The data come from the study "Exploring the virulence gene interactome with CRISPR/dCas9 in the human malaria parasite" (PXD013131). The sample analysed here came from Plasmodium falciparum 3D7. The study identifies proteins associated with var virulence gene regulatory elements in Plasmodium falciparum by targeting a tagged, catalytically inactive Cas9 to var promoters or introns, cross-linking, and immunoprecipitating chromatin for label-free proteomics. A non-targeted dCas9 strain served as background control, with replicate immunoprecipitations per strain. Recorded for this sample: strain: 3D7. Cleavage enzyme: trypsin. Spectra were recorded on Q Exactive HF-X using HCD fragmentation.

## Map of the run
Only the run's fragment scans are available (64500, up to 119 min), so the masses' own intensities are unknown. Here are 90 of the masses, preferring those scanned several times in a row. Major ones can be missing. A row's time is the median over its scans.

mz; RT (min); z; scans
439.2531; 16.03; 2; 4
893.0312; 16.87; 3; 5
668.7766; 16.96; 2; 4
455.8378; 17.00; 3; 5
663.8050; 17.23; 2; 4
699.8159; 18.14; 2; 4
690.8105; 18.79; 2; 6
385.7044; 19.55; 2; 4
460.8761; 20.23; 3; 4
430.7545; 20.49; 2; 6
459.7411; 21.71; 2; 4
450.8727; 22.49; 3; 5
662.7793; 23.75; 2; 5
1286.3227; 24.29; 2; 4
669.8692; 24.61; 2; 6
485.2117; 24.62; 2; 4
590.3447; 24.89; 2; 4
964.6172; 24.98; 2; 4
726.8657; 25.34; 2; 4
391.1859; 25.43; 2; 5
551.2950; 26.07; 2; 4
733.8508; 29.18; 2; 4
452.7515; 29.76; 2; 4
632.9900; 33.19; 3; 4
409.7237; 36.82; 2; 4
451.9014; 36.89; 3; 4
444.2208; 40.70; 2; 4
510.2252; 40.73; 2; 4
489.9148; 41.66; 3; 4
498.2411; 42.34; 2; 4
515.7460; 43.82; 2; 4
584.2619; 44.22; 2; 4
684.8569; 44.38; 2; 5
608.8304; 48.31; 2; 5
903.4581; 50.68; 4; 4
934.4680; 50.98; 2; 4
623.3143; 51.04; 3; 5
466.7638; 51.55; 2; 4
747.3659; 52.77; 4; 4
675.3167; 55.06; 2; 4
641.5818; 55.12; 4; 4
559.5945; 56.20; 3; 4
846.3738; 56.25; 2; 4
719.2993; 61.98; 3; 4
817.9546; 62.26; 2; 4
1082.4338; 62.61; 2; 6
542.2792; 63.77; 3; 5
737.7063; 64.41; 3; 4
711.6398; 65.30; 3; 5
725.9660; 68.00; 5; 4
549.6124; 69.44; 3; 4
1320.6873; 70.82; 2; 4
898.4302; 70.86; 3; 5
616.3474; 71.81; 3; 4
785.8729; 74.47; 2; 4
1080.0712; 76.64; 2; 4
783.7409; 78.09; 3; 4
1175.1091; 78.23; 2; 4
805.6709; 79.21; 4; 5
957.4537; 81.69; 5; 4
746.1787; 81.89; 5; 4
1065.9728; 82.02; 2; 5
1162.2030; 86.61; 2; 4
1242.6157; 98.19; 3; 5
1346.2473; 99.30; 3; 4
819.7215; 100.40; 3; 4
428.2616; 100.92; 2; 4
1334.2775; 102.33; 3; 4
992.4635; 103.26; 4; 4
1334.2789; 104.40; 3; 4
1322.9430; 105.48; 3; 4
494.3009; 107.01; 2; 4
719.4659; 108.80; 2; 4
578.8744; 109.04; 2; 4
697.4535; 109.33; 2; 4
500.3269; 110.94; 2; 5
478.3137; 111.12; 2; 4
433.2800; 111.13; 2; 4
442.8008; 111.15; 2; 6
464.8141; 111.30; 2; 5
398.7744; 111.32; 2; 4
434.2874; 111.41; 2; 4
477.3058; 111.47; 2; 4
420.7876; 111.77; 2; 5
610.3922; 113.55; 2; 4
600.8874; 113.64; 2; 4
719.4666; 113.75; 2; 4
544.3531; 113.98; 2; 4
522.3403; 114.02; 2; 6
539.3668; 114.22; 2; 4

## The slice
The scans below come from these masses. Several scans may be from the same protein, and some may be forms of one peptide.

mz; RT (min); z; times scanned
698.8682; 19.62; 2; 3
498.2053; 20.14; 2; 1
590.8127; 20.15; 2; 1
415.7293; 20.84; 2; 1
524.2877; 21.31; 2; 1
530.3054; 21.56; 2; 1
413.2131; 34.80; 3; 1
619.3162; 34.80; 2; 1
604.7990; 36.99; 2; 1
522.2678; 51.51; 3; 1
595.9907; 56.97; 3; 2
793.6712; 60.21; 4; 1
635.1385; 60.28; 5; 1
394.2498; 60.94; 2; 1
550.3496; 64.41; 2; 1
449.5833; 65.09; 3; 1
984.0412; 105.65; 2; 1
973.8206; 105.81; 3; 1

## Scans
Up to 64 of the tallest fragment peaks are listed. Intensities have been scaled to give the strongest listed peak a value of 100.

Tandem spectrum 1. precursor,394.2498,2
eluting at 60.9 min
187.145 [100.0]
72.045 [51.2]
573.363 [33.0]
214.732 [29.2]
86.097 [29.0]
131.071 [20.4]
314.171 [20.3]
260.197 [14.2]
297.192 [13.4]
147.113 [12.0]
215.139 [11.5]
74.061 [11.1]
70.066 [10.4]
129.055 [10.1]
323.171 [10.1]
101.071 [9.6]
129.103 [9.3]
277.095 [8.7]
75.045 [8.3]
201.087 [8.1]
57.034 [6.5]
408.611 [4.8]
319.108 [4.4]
Match: AELLTIK [tentative, 45%]
Source protein: Ankyrin-repeat protein, putative (PF3D7_1245900, Q8I4X3), if the peptide is right
Fragment assignments: 74.06 [immonium T], 86.10 [immonium L/I], 129.10 [y1-H2O], 147.11 [y1], 201.09 [b2], 260.20 [y2], 314.17 [b3]

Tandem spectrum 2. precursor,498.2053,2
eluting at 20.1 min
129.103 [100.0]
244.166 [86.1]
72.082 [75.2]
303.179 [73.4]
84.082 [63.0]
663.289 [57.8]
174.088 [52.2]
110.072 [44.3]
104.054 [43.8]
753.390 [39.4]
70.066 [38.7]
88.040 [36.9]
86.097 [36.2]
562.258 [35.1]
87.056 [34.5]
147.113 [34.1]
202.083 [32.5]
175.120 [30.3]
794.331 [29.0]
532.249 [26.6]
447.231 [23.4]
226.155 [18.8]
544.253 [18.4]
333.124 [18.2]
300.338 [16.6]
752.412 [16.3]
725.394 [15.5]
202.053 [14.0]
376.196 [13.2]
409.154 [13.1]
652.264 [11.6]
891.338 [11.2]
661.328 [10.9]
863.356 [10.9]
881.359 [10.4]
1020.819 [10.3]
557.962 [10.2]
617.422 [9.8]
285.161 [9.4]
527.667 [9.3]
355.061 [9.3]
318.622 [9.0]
Match: NSMMNDQR [firm, 99%]
Source protein: Uncharacterized protein (PF3D7_0807600, C0H4S8)
Fragment assignments: 87.06 [a1], 88.04 [immonium D], 104.05 [immonium M], 174.09 [a2], 175.12 [y1], 202.08 [b2], 303.18 [y2], 333.12 [b3], 532.25 [y4], 663.29 [y5], 794.33 [y6], 863.36 [y7-H2O], 881.36 [y7]

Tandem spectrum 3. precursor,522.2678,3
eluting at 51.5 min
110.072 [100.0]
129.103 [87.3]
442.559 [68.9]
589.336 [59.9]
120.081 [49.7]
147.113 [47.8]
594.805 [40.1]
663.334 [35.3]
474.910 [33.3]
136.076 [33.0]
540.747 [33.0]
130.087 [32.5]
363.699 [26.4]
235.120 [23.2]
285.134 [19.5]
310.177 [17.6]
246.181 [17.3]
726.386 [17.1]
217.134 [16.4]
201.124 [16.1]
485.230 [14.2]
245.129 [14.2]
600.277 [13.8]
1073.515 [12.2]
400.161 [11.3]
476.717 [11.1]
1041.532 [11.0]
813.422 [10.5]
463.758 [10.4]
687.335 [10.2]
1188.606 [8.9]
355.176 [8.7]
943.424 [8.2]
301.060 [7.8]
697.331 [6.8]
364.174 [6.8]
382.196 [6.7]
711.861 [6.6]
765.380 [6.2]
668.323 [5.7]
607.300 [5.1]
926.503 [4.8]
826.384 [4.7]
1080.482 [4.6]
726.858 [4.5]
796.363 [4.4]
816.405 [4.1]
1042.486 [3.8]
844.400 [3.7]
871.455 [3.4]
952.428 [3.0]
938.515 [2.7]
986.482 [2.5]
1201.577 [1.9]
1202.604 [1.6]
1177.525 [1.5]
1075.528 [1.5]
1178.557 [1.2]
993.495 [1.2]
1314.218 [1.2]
Match: ISYKSDALDYVYK [firm, 99%]
Source protein: DNA/RNA-binding protein ALBA2 (ALBA2, Q8IDN4)
Fragment assignments: 129.10 [y1-H2O], 130.09 [y1-NH3], 136.08 [immonium Y], 147.11 [y1], 201.12 [b2], 310.18 [y2], 485.23 [y8-NH3++], 687.34 [y5], 765.38 [b7], 871.46 [y7], 986.48 [y8], 993.50 [b9], 1073.52 [y9]

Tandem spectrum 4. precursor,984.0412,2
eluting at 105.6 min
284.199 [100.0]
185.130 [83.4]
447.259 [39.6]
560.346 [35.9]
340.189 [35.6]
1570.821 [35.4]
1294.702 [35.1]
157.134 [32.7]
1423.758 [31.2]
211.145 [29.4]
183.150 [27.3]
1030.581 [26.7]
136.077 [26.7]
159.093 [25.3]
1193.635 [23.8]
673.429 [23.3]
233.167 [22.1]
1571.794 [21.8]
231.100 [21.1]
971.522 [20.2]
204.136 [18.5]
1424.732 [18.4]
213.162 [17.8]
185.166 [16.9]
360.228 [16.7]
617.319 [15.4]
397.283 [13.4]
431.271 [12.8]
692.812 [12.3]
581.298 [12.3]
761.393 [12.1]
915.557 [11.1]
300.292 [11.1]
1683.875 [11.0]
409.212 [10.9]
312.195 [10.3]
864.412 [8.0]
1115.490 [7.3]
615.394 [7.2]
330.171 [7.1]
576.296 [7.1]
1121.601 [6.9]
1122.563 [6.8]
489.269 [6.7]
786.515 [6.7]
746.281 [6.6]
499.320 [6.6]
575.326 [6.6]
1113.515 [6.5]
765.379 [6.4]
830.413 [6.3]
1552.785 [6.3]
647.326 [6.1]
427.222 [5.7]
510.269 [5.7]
Match: AIVLFETYDEIILSGVGK [firm, 99%]
Source protein: DNA/RNA-binding protein ALBA2 (ALBA2, Q8IDN4)
Fragment assignments: 136.08 [immonium Y], 157.13 [a2], 185.13 [b2], 185.17 [internal-IV-CO], 204.14 [y2], 213.16 [internal-IV], 231.10 [internal-ET], 284.20 [b3], 360.23 [y4], 397.28 [b4], 447.26 [y5], 560.35 [y6], 673.43 [y7], 786.52 [y8], 915.56 [y9], 1030.58 [y10], 1294.70 [y12], 1423.76 [y13], 1552.79 [y14-H2O], 1570.82 [y14]

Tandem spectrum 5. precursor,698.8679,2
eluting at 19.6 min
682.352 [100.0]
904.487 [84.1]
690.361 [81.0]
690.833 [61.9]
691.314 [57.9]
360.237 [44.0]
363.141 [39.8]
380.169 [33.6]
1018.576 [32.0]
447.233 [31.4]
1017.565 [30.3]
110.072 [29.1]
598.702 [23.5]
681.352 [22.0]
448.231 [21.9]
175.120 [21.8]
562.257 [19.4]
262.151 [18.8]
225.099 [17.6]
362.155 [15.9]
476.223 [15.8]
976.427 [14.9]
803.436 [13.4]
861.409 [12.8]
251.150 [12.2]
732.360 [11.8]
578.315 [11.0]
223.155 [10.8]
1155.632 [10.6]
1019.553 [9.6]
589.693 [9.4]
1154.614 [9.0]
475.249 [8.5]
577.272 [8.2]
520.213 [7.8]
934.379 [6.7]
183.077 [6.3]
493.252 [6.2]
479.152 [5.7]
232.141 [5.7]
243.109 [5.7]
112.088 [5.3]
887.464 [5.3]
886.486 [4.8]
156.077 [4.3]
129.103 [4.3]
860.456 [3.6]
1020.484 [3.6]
Match: QNHITITNDKGR [firm, 99%]
Source protein: Heat shock 70 kDa protein (P11144)
Fragment assignments: 110.07 [immonium H], 112.09 [immonium R-NH3], 175.12 [y1], 223.16 [internal-HI-CO], 225.10 [b2-H2O], 232.14 [y2], 243.11 [b2], 251.15 [internal-HI], 360.24 [y3], 362.16 [b3-H2O], 363.14 [b3-NH3], 380.17 [b3], 475.25 [b4-H2O], 476.22 [b4-NH3], 493.25 [b4], 577.27 [b5-NH3], 690.36 [y6], 803.44 [y7], 886.49 [y8-H2O], 887.46 [y8-NH3], 904.49 [y8], 1017.57 [y9], 1018.58 [y9 13C], 1020.48 [b9-NH3], 1154.61 [y10]

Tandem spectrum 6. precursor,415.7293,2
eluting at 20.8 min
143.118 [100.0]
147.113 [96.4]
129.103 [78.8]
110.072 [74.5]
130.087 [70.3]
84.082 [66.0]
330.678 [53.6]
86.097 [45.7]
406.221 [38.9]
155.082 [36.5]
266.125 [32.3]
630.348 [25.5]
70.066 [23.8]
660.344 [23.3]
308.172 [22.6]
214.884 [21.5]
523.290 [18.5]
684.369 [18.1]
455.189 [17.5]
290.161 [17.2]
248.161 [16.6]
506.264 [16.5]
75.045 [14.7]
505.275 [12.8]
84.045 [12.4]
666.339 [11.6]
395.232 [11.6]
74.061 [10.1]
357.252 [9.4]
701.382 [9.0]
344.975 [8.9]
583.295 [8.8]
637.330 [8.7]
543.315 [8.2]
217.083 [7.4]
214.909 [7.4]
Match: GLHQFTK [firm, 99%]
Source protein: DNA/RNA-binding protein ALBA2 (ALBA2, Q8IDN4)
Fragment assignments: 74.06 [immonium T], 84.05 [immonium Q-NH3], 84.08 [immonium K-NH3], 86.10 [immonium L/I], 110.07 [immonium H], 129.10 [y1-H2O], 130.09 [y1-NH3], 143.12 [a2], 147.11 [y1], 248.16 [y2], 266.13 [internal-HQ], 290.16 [b3-H2O], 308.17 [b3], 330.68 [y5++], 395.23 [y3], 505.28 [y4-H2O], 506.26 [y4-NH3], 523.29 [y4], 583.30 [b5], 660.34 [y5], 666.34 [b6-H2O]

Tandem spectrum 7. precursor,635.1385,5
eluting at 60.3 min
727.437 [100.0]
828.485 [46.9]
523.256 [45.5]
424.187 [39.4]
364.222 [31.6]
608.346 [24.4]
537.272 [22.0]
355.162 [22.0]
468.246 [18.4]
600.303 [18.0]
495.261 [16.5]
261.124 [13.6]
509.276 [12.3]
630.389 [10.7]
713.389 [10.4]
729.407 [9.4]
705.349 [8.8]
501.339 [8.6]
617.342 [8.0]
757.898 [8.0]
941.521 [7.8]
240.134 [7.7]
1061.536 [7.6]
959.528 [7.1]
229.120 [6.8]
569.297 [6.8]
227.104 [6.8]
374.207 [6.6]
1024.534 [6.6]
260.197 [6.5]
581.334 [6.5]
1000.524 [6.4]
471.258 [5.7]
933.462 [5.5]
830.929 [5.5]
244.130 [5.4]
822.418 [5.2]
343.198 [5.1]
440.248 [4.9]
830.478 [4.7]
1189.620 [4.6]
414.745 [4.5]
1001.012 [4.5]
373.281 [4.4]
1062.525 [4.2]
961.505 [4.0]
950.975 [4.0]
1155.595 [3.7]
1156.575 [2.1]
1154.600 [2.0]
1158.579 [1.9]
Match: IDKNEIGYQKPLDEKEVNVMTPEQILK [firm, 99%]
Source protein: DNA/RNA-binding protein ALBA2 (ALBA2, Q8IDN4)
Fragment assignments: 227.10 [internal-PE], 229.12 [b2], 244.13 [internal-DK], 260.20 [y2], 355.16 [internal-PEQ], 364.22 [y6++], 373.28 [y3], 414.75 [y7++], 468.25 [internal-PEQI], 471.26 [b4], 501.34 [y4], 581.33 [internal-PEQIL], 600.30 [b5], 630.39 [y5], 713.39 [b6], 727.44 [y6], 757.90 [b13++], 822.42 [b14++], 828.49 [y7], 933.46 [b8], 941.52 [y8-H2O], 950.98 [b16++], 959.53 [y8], 1000.52 [b17++], 1061.54 [b9], 1155.60 [y10-NH3], 1189.62 [b10]

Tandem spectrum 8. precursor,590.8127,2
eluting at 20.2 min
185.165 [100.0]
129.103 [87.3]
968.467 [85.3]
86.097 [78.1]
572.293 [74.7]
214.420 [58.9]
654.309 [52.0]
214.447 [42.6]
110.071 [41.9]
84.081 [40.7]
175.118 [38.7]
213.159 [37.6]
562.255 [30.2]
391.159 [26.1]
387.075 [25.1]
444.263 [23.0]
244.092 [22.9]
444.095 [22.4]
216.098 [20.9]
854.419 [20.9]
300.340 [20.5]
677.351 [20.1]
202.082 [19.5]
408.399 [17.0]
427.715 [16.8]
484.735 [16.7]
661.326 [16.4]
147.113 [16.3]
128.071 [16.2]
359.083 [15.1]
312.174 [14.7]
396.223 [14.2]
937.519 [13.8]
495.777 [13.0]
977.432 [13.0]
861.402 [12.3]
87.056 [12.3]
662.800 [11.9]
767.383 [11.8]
Match: LVNSINNNHR [good, 95%]
Source protein: Uncharacterized protein (PF3D7_0807600, C0H4S8)
Fragment assignments: 86.10 [immonium L/I], 87.06 [immonium N], 110.07 [immonium H], 175.12 [y1], 185.17 [a2], 202.08 [internal-NS], 213.16 [b2], 312.17 [y2], 396.22 [b4-H2O], 427.72 [y7++], 484.74 [y8++], 654.31 [y5], 767.38 [y6], 854.42 [y7], 968.47 [y8]

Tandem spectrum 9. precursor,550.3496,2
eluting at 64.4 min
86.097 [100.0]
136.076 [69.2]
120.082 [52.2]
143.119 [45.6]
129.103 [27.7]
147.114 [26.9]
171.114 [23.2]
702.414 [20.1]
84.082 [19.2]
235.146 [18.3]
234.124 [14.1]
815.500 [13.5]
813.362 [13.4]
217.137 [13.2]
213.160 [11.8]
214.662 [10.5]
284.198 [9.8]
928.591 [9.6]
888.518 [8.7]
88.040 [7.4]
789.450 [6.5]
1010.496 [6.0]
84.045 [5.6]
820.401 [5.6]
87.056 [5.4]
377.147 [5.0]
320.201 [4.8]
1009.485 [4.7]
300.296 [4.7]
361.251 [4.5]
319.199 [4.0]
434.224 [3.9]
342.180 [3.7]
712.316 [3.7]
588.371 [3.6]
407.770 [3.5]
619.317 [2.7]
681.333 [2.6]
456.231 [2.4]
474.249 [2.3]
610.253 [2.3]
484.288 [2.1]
Match: GILLNNLTIK as its M+1 isotope [firm, 99%]
Source protein: DNA replication ATP-dependent helicase/nuclease DNA2, putative (PF3D7_1106700, Q8IIT6)
Fragment assignments: 84.08 [immonium K-NH3], 86.10 [immonium L/I], 87.06 [immonium N], 129.10 [y1-H2O], 143.12 [a2], 147.11 [y1], 171.11 [b2], 284.20 [b3], 342.18 [internal-LNN], 361.25 [y3], 588.37 [y5], 702.41 [y6], 815.50 [y7], 928.59 [y8]

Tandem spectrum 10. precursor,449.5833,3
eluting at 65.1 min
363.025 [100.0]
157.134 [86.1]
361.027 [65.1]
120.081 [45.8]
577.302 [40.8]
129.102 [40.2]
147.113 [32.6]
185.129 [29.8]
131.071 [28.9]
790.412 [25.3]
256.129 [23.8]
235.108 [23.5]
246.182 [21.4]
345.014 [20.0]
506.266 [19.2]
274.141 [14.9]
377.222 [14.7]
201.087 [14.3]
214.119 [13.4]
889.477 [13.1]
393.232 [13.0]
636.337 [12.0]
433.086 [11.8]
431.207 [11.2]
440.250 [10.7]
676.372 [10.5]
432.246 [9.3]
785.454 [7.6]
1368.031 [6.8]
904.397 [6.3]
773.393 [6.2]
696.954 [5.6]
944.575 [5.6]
Match: AISSVVNVAEMVK [firm, 99%]
Source protein: DNA/RNA-binding protein ALBA2 (ALBA2, Q8IDN4)
Fragment assignments: 129.10 [y1-H2O], 147.11 [y1], 157.13 [a2], 185.13 [b2], 246.18 [y2], 256.13 [internal-SSV-H2O], 274.14 [internal-SSV], 377.22 [y3], 440.25 [b5-H2O], 506.27 [y4], 577.30 [y5], 676.37 [y6], 773.39 [y7-NH3], 790.41 [y7], 889.48 [y8]

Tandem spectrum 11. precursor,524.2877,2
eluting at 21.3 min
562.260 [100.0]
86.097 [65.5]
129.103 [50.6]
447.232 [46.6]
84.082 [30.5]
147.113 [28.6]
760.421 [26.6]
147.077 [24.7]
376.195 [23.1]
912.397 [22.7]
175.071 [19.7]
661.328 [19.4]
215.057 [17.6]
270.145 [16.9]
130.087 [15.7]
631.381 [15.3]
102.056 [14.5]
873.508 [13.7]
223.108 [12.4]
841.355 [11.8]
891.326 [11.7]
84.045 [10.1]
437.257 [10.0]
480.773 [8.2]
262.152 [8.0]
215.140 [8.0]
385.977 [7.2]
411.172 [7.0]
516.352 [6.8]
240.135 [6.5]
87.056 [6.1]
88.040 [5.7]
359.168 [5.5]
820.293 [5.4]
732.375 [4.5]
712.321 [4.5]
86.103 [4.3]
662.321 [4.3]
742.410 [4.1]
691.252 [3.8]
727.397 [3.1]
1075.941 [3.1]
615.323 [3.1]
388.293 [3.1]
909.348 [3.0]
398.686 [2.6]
Match: SSLEDQKIK [firm, 99%]
Source protein: Heat shock 70 kDa protein (P11144)
Fragment assignments: 84.05 [immonium E-H2O], 84.08 [immonium K-NH3], 86.10 [immonium L/I], 88.04 [immonium D], 102.06 [immonium E], 129.10 [y1-H2O], 130.09 [y1-NH3], 147.08 [a2], 147.11 [y1], 175.07 [b2], 270.15 [b3-H2O], 388.29 [y3], 437.26 [y7++], 480.77 [y8++], 516.35 [y4], 631.38 [y5], 742.41 [y6-H2O], 760.42 [y6], 873.51 [y7]

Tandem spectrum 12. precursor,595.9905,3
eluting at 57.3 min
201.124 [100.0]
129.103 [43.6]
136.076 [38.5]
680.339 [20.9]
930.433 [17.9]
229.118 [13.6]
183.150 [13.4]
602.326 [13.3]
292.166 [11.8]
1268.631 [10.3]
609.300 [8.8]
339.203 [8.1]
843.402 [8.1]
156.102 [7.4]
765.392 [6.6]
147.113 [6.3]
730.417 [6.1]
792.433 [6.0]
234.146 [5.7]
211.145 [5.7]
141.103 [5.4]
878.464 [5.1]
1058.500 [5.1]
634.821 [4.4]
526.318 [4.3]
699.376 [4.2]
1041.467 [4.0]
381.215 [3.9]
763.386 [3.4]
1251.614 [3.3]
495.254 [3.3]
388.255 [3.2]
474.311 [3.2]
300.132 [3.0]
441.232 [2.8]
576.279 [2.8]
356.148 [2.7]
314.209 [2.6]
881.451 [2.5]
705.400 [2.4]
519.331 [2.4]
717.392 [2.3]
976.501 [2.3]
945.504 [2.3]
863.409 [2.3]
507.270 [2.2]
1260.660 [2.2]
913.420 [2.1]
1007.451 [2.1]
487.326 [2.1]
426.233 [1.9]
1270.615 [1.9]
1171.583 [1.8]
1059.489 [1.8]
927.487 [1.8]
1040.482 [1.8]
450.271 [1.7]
Match: KLFHPEEISSMVLQK [good, 90%]
Source protein: Heat shock 70 kDa protein (P11144)
Fragment assignments: 129.10 [y1-H2O], 147.11 [y1], 388.26 [y3], 441.23 [b7++], 487.33 [y4], 526.32 [b4], 705.40 [y6], 792.43 [y7], 881.45 [b7], 1260.66 [y11]
Probably co-isolated: DIYKPIQSYANNFSK [z=3] - 229.12 [b2], 234.15 [y2], 381.22 [y3], 609.30 [y5], 680.34 [y6], 730.42 [b6], 843.40 [y7], 930.43 [y8], 945.50 [b8], 1058.50 [y9], 1171.58 [y10], 1268.63 [y11]

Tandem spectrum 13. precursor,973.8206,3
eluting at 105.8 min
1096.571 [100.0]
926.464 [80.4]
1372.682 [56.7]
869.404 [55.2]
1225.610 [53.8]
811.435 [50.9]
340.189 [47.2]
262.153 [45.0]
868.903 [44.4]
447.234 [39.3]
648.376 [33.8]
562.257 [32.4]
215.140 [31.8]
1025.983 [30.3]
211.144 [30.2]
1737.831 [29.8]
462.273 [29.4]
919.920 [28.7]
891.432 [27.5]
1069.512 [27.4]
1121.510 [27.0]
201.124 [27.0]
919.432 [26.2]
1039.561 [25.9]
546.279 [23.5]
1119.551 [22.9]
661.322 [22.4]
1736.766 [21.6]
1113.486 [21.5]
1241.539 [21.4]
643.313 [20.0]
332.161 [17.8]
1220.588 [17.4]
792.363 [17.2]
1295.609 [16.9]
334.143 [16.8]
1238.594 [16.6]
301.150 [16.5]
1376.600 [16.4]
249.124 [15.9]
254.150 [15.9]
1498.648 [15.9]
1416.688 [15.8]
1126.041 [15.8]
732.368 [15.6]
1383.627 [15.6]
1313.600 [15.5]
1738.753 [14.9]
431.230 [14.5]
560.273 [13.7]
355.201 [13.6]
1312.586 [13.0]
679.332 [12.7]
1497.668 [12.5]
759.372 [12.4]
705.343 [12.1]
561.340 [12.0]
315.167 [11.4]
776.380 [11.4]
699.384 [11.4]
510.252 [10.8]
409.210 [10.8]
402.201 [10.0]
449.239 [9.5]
Match: TLSSSTQATIEIDSLFEGIDYSVTVSR [firm, 99%]
Source protein: Heat shock 70 kDa protein (P11144)
Fragment assignments: 215.14 [b2], 262.15 [y2], 301.15 [internal-TQA], 334.14 [internal-FEG], 402.20 [internal-TQAT], 462.27 [y4], 561.34 [y5], 648.38 [y6], 705.34 [b7], 776.38 [b8], 811.44 [y7], 926.46 [y8], 1039.56 [y9], 1096.57 [y10], 1119.55 [b11], 1225.61 [y11], 1372.68 [y12], 1416.69 [b14-H2O]

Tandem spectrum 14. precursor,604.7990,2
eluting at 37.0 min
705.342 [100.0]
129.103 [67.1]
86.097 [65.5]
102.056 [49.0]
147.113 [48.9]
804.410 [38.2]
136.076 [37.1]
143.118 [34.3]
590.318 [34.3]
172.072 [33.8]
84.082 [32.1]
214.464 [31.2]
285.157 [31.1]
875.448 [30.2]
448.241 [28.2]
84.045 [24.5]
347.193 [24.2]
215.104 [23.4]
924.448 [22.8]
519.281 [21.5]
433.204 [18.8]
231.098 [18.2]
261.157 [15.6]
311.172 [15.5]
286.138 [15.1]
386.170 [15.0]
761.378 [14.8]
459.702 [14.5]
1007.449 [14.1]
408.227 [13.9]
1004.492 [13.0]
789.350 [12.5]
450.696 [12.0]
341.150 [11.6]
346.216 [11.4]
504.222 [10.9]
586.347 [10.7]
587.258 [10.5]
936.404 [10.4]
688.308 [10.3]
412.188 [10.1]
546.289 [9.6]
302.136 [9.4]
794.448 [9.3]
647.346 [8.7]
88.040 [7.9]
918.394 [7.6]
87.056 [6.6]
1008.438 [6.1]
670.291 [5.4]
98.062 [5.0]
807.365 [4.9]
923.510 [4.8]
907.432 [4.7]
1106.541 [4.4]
Match: NGLYNTIGDNK [firm, 99%]
Source protein: Uncharacterized protein (PF3D7_0807600, C0H4S8)
Fragment assignments: 84.08 [immonium K-NH3], 86.10 [immonium L/I], 87.06 [a1], 88.04 [immonium D], 129.10 [y1-H2O], 136.08 [immonium Y], 147.11 [y1], 172.07 [b2], 261.16 [y2], 285.16 [b3], 433.20 [y4], 546.29 [y5], 761.38 [y7], 924.45 [y8]

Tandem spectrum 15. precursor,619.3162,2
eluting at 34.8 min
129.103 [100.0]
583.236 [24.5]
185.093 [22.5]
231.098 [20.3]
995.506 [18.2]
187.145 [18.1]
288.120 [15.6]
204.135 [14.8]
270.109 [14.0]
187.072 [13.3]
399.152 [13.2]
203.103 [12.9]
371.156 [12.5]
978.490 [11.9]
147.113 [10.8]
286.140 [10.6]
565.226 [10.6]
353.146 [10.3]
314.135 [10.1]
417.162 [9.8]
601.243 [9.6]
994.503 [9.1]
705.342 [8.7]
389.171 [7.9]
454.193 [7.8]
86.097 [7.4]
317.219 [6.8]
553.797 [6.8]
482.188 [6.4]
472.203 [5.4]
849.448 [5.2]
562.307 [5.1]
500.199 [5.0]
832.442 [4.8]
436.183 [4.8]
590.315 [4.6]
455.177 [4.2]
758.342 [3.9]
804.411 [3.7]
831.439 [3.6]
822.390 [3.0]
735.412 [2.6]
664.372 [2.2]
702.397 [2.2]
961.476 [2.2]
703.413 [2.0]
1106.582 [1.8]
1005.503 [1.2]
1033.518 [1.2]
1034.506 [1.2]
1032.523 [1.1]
Match: MKENAEAFLGK [good, 90%]
Source protein: Heat shock 70 kDa protein (P11144)
Fragment assignments: 86.10 [immonium L/I], 129.10 [y1-H2O], 147.11 [y1], 204.14 [y2], 317.22 [y3], 553.80 [y10++], 664.37 [y6], 735.41 [y7], 831.44 [y8-H2O], 849.45 [y8], 978.49 [y9], 1034.51 [b9], 1106.58 [y10]

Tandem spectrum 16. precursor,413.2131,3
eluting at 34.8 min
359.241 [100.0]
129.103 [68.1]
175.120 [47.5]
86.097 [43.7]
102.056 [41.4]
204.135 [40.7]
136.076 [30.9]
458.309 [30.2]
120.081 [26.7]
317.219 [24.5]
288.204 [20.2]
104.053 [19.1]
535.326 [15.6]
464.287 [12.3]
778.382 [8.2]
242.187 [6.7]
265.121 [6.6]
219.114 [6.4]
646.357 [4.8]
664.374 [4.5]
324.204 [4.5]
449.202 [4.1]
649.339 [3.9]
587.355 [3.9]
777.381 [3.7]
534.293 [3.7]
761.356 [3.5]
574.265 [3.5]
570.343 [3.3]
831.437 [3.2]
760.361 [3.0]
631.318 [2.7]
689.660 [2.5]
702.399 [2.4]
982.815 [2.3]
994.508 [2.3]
The same neutral mass as scan 15, in a different charge state and at about the same time. Shared peaks include that scan's y2, y3 and y6.
Match: MKENAEAFLGK [firm, 99%]
Source protein: Heat shock 70 kDa protein (P11144)
Fragment assignments: 86.10 [immonium L/I], 102.06 [immonium E], 104.05 [immonium M], 120.08 [immonium F], 129.10 [y1-H2O], 204.14 [y2], 317.22 [y3], 464.29 [y4], 535.33 [y5], 574.27 [b5], 646.36 [y6-H2O], 664.37 [y6], 831.44 [y8-H2O]

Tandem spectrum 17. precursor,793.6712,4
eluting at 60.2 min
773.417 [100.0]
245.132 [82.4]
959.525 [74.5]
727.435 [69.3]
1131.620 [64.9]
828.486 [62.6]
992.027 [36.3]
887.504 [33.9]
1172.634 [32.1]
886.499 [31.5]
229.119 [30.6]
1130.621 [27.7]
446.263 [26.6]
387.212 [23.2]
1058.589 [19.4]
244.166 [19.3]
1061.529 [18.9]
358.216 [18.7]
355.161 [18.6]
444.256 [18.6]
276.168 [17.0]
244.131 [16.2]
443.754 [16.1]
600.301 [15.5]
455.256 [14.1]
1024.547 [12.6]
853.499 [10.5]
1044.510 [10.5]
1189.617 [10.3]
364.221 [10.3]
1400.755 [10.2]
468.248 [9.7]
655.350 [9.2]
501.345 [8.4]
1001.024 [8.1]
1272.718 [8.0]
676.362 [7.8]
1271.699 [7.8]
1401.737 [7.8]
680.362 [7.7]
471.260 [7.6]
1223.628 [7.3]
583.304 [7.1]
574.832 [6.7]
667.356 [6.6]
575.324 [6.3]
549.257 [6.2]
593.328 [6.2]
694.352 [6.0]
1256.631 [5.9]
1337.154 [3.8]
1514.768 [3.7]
Same neutral mass as scan 7, at another charge and at about the same time. Recurring here: that scan's b5, b9, b10, y4, y6, y6++, y7 and y8.
Match: IDKNEIGYQKPLDEKEVNVMTPEQILK [firm, 99%]
Source protein: DNA/RNA-binding protein ALBA2 (ALBA2, Q8IDN4)
Fragment assignments: 229.12 [b2], 355.16 [internal-PEQ], 364.22 [y6++], 468.25 [internal-PEQI], 471.26 [b4], 501.35 [y4], 600.30 [b5], 667.36 [b17+++], 727.44 [y6], 828.49 [y7], 959.53 [y8], 992.03 [y17++], 1044.51 [b9-NH3], 1058.59 [y9], 1061.53 [b9], 1172.63 [y10], 1189.62 [b10], 1271.70 [y11], 1400.76 [y12], 1514.77 [b13]

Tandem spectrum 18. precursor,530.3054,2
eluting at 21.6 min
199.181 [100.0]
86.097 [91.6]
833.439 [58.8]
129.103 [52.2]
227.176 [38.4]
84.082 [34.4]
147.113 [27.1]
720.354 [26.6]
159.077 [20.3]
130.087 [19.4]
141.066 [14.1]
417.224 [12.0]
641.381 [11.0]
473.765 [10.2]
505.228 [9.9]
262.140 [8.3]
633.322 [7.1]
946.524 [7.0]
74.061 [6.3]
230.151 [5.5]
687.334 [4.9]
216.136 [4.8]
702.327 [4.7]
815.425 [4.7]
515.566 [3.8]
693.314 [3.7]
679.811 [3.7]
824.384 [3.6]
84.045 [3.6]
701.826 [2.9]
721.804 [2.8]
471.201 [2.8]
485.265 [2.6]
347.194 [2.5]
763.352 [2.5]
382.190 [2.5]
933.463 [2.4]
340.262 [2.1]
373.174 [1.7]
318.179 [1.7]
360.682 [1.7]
Match: IILSKNEDK [firm, 99%]
Source protein: DNA/RNA-binding protein ALBA2 (ALBA2, Q8IDN4)
Fragment assignments: 84.05 [immonium E-H2O], 84.08 [immonium K-NH3], 86.10 [immonium L/I], 129.10 [y1-H2O], 130.09 [y1-NH3], 147.11 [y1], 199.18 [a2], 216.14 [internal-SK], 227.18 [b2], 262.14 [y2], 340.26 [b3], 360.68 [y6++], 373.17 [y3-H2O], 417.22 [y7++], 473.77 [y8++], 505.23 [y4], 633.32 [y5], 720.35 [y6], 815.43 [y7-H2O], 833.44 [y7], 946.52 [y8]

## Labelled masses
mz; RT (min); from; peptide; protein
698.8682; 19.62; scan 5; QNHITITNDKGR; Heat shock 70 kDa protein (P11144)
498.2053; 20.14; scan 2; NSMMNDQR; Uncharacterized protein (C0H4S8)
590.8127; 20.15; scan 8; LVNSINNNHR; Uncharacterized protein (C0H4S8)
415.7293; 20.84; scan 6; GLHQFTK; ALBA2
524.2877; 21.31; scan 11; SSLEDQKIK; Heat shock 70 kDa protein (P11144)
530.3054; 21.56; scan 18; IILSKNEDK; ALBA2
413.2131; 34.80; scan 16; MKENAEAFLGK; Heat shock 70 kDa protein (P11144)
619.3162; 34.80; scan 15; MKENAEAFLGK; Heat shock 70 kDa protein (P11144)
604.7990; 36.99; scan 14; NGLYNTIGDNK; Uncharacterized protein (C0H4S8)
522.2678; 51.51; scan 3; ISYKSDALDYVYK; ALBA2
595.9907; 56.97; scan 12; KLFHPEEISSMVLQK; Heat shock 70 kDa protein (P11144)
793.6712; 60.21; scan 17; IDKNEIGYQKPLDEKEVNVMTPEQILK; ALBA2
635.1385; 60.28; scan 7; IDKNEIGYQKPLDEKEVNVMTPEQILK; ALBA2
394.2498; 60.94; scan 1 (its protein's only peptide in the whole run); AELLTIK (only a guess); Ankyrin-repeat protein, putative (Q8I4X3), if the peptide is right (rests on one peptide)
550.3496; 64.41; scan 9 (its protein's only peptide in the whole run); GILLNNLTIK as its M+1 isotope; DNA replication ATP-dependent helicase/nuclease DNA2, putative (Q8IIT6) (rests on one peptide)
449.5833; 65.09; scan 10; AISSVVNVAEMVK; ALBA2
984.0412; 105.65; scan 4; AIVLFETYDEIILSGVGK; ALBA2
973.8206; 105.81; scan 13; TLSSSTQATIEIDSLFEGIDYSVTVSR; Heat shock 70 kDa protein (P11144)

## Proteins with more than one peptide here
- Scans 2, 8 and 14: 3 peptides of Uncharacterized protein (PF3D7_0807600, C0H4S8). These scans cover residues 934-944, 960-969 and 1198-1205 of its 1334 residues.
- Scans 3, 4, 6, 7, 10, 17 and 18: 6 peptides of DNA/RNA-binding protein ALBA2 (ALBA2, Q8IDN4). These scans cover residues 17-60, 65-71 and 136-171 of its 211 residues.
- Scans 5, 11, 12, 13, 15 and 16: 5 peptides of Heat shock 70 kDa protein (P11144). These scans cover residues 124-149, 286-312, 511-522 and 564-572 of its 681 residues.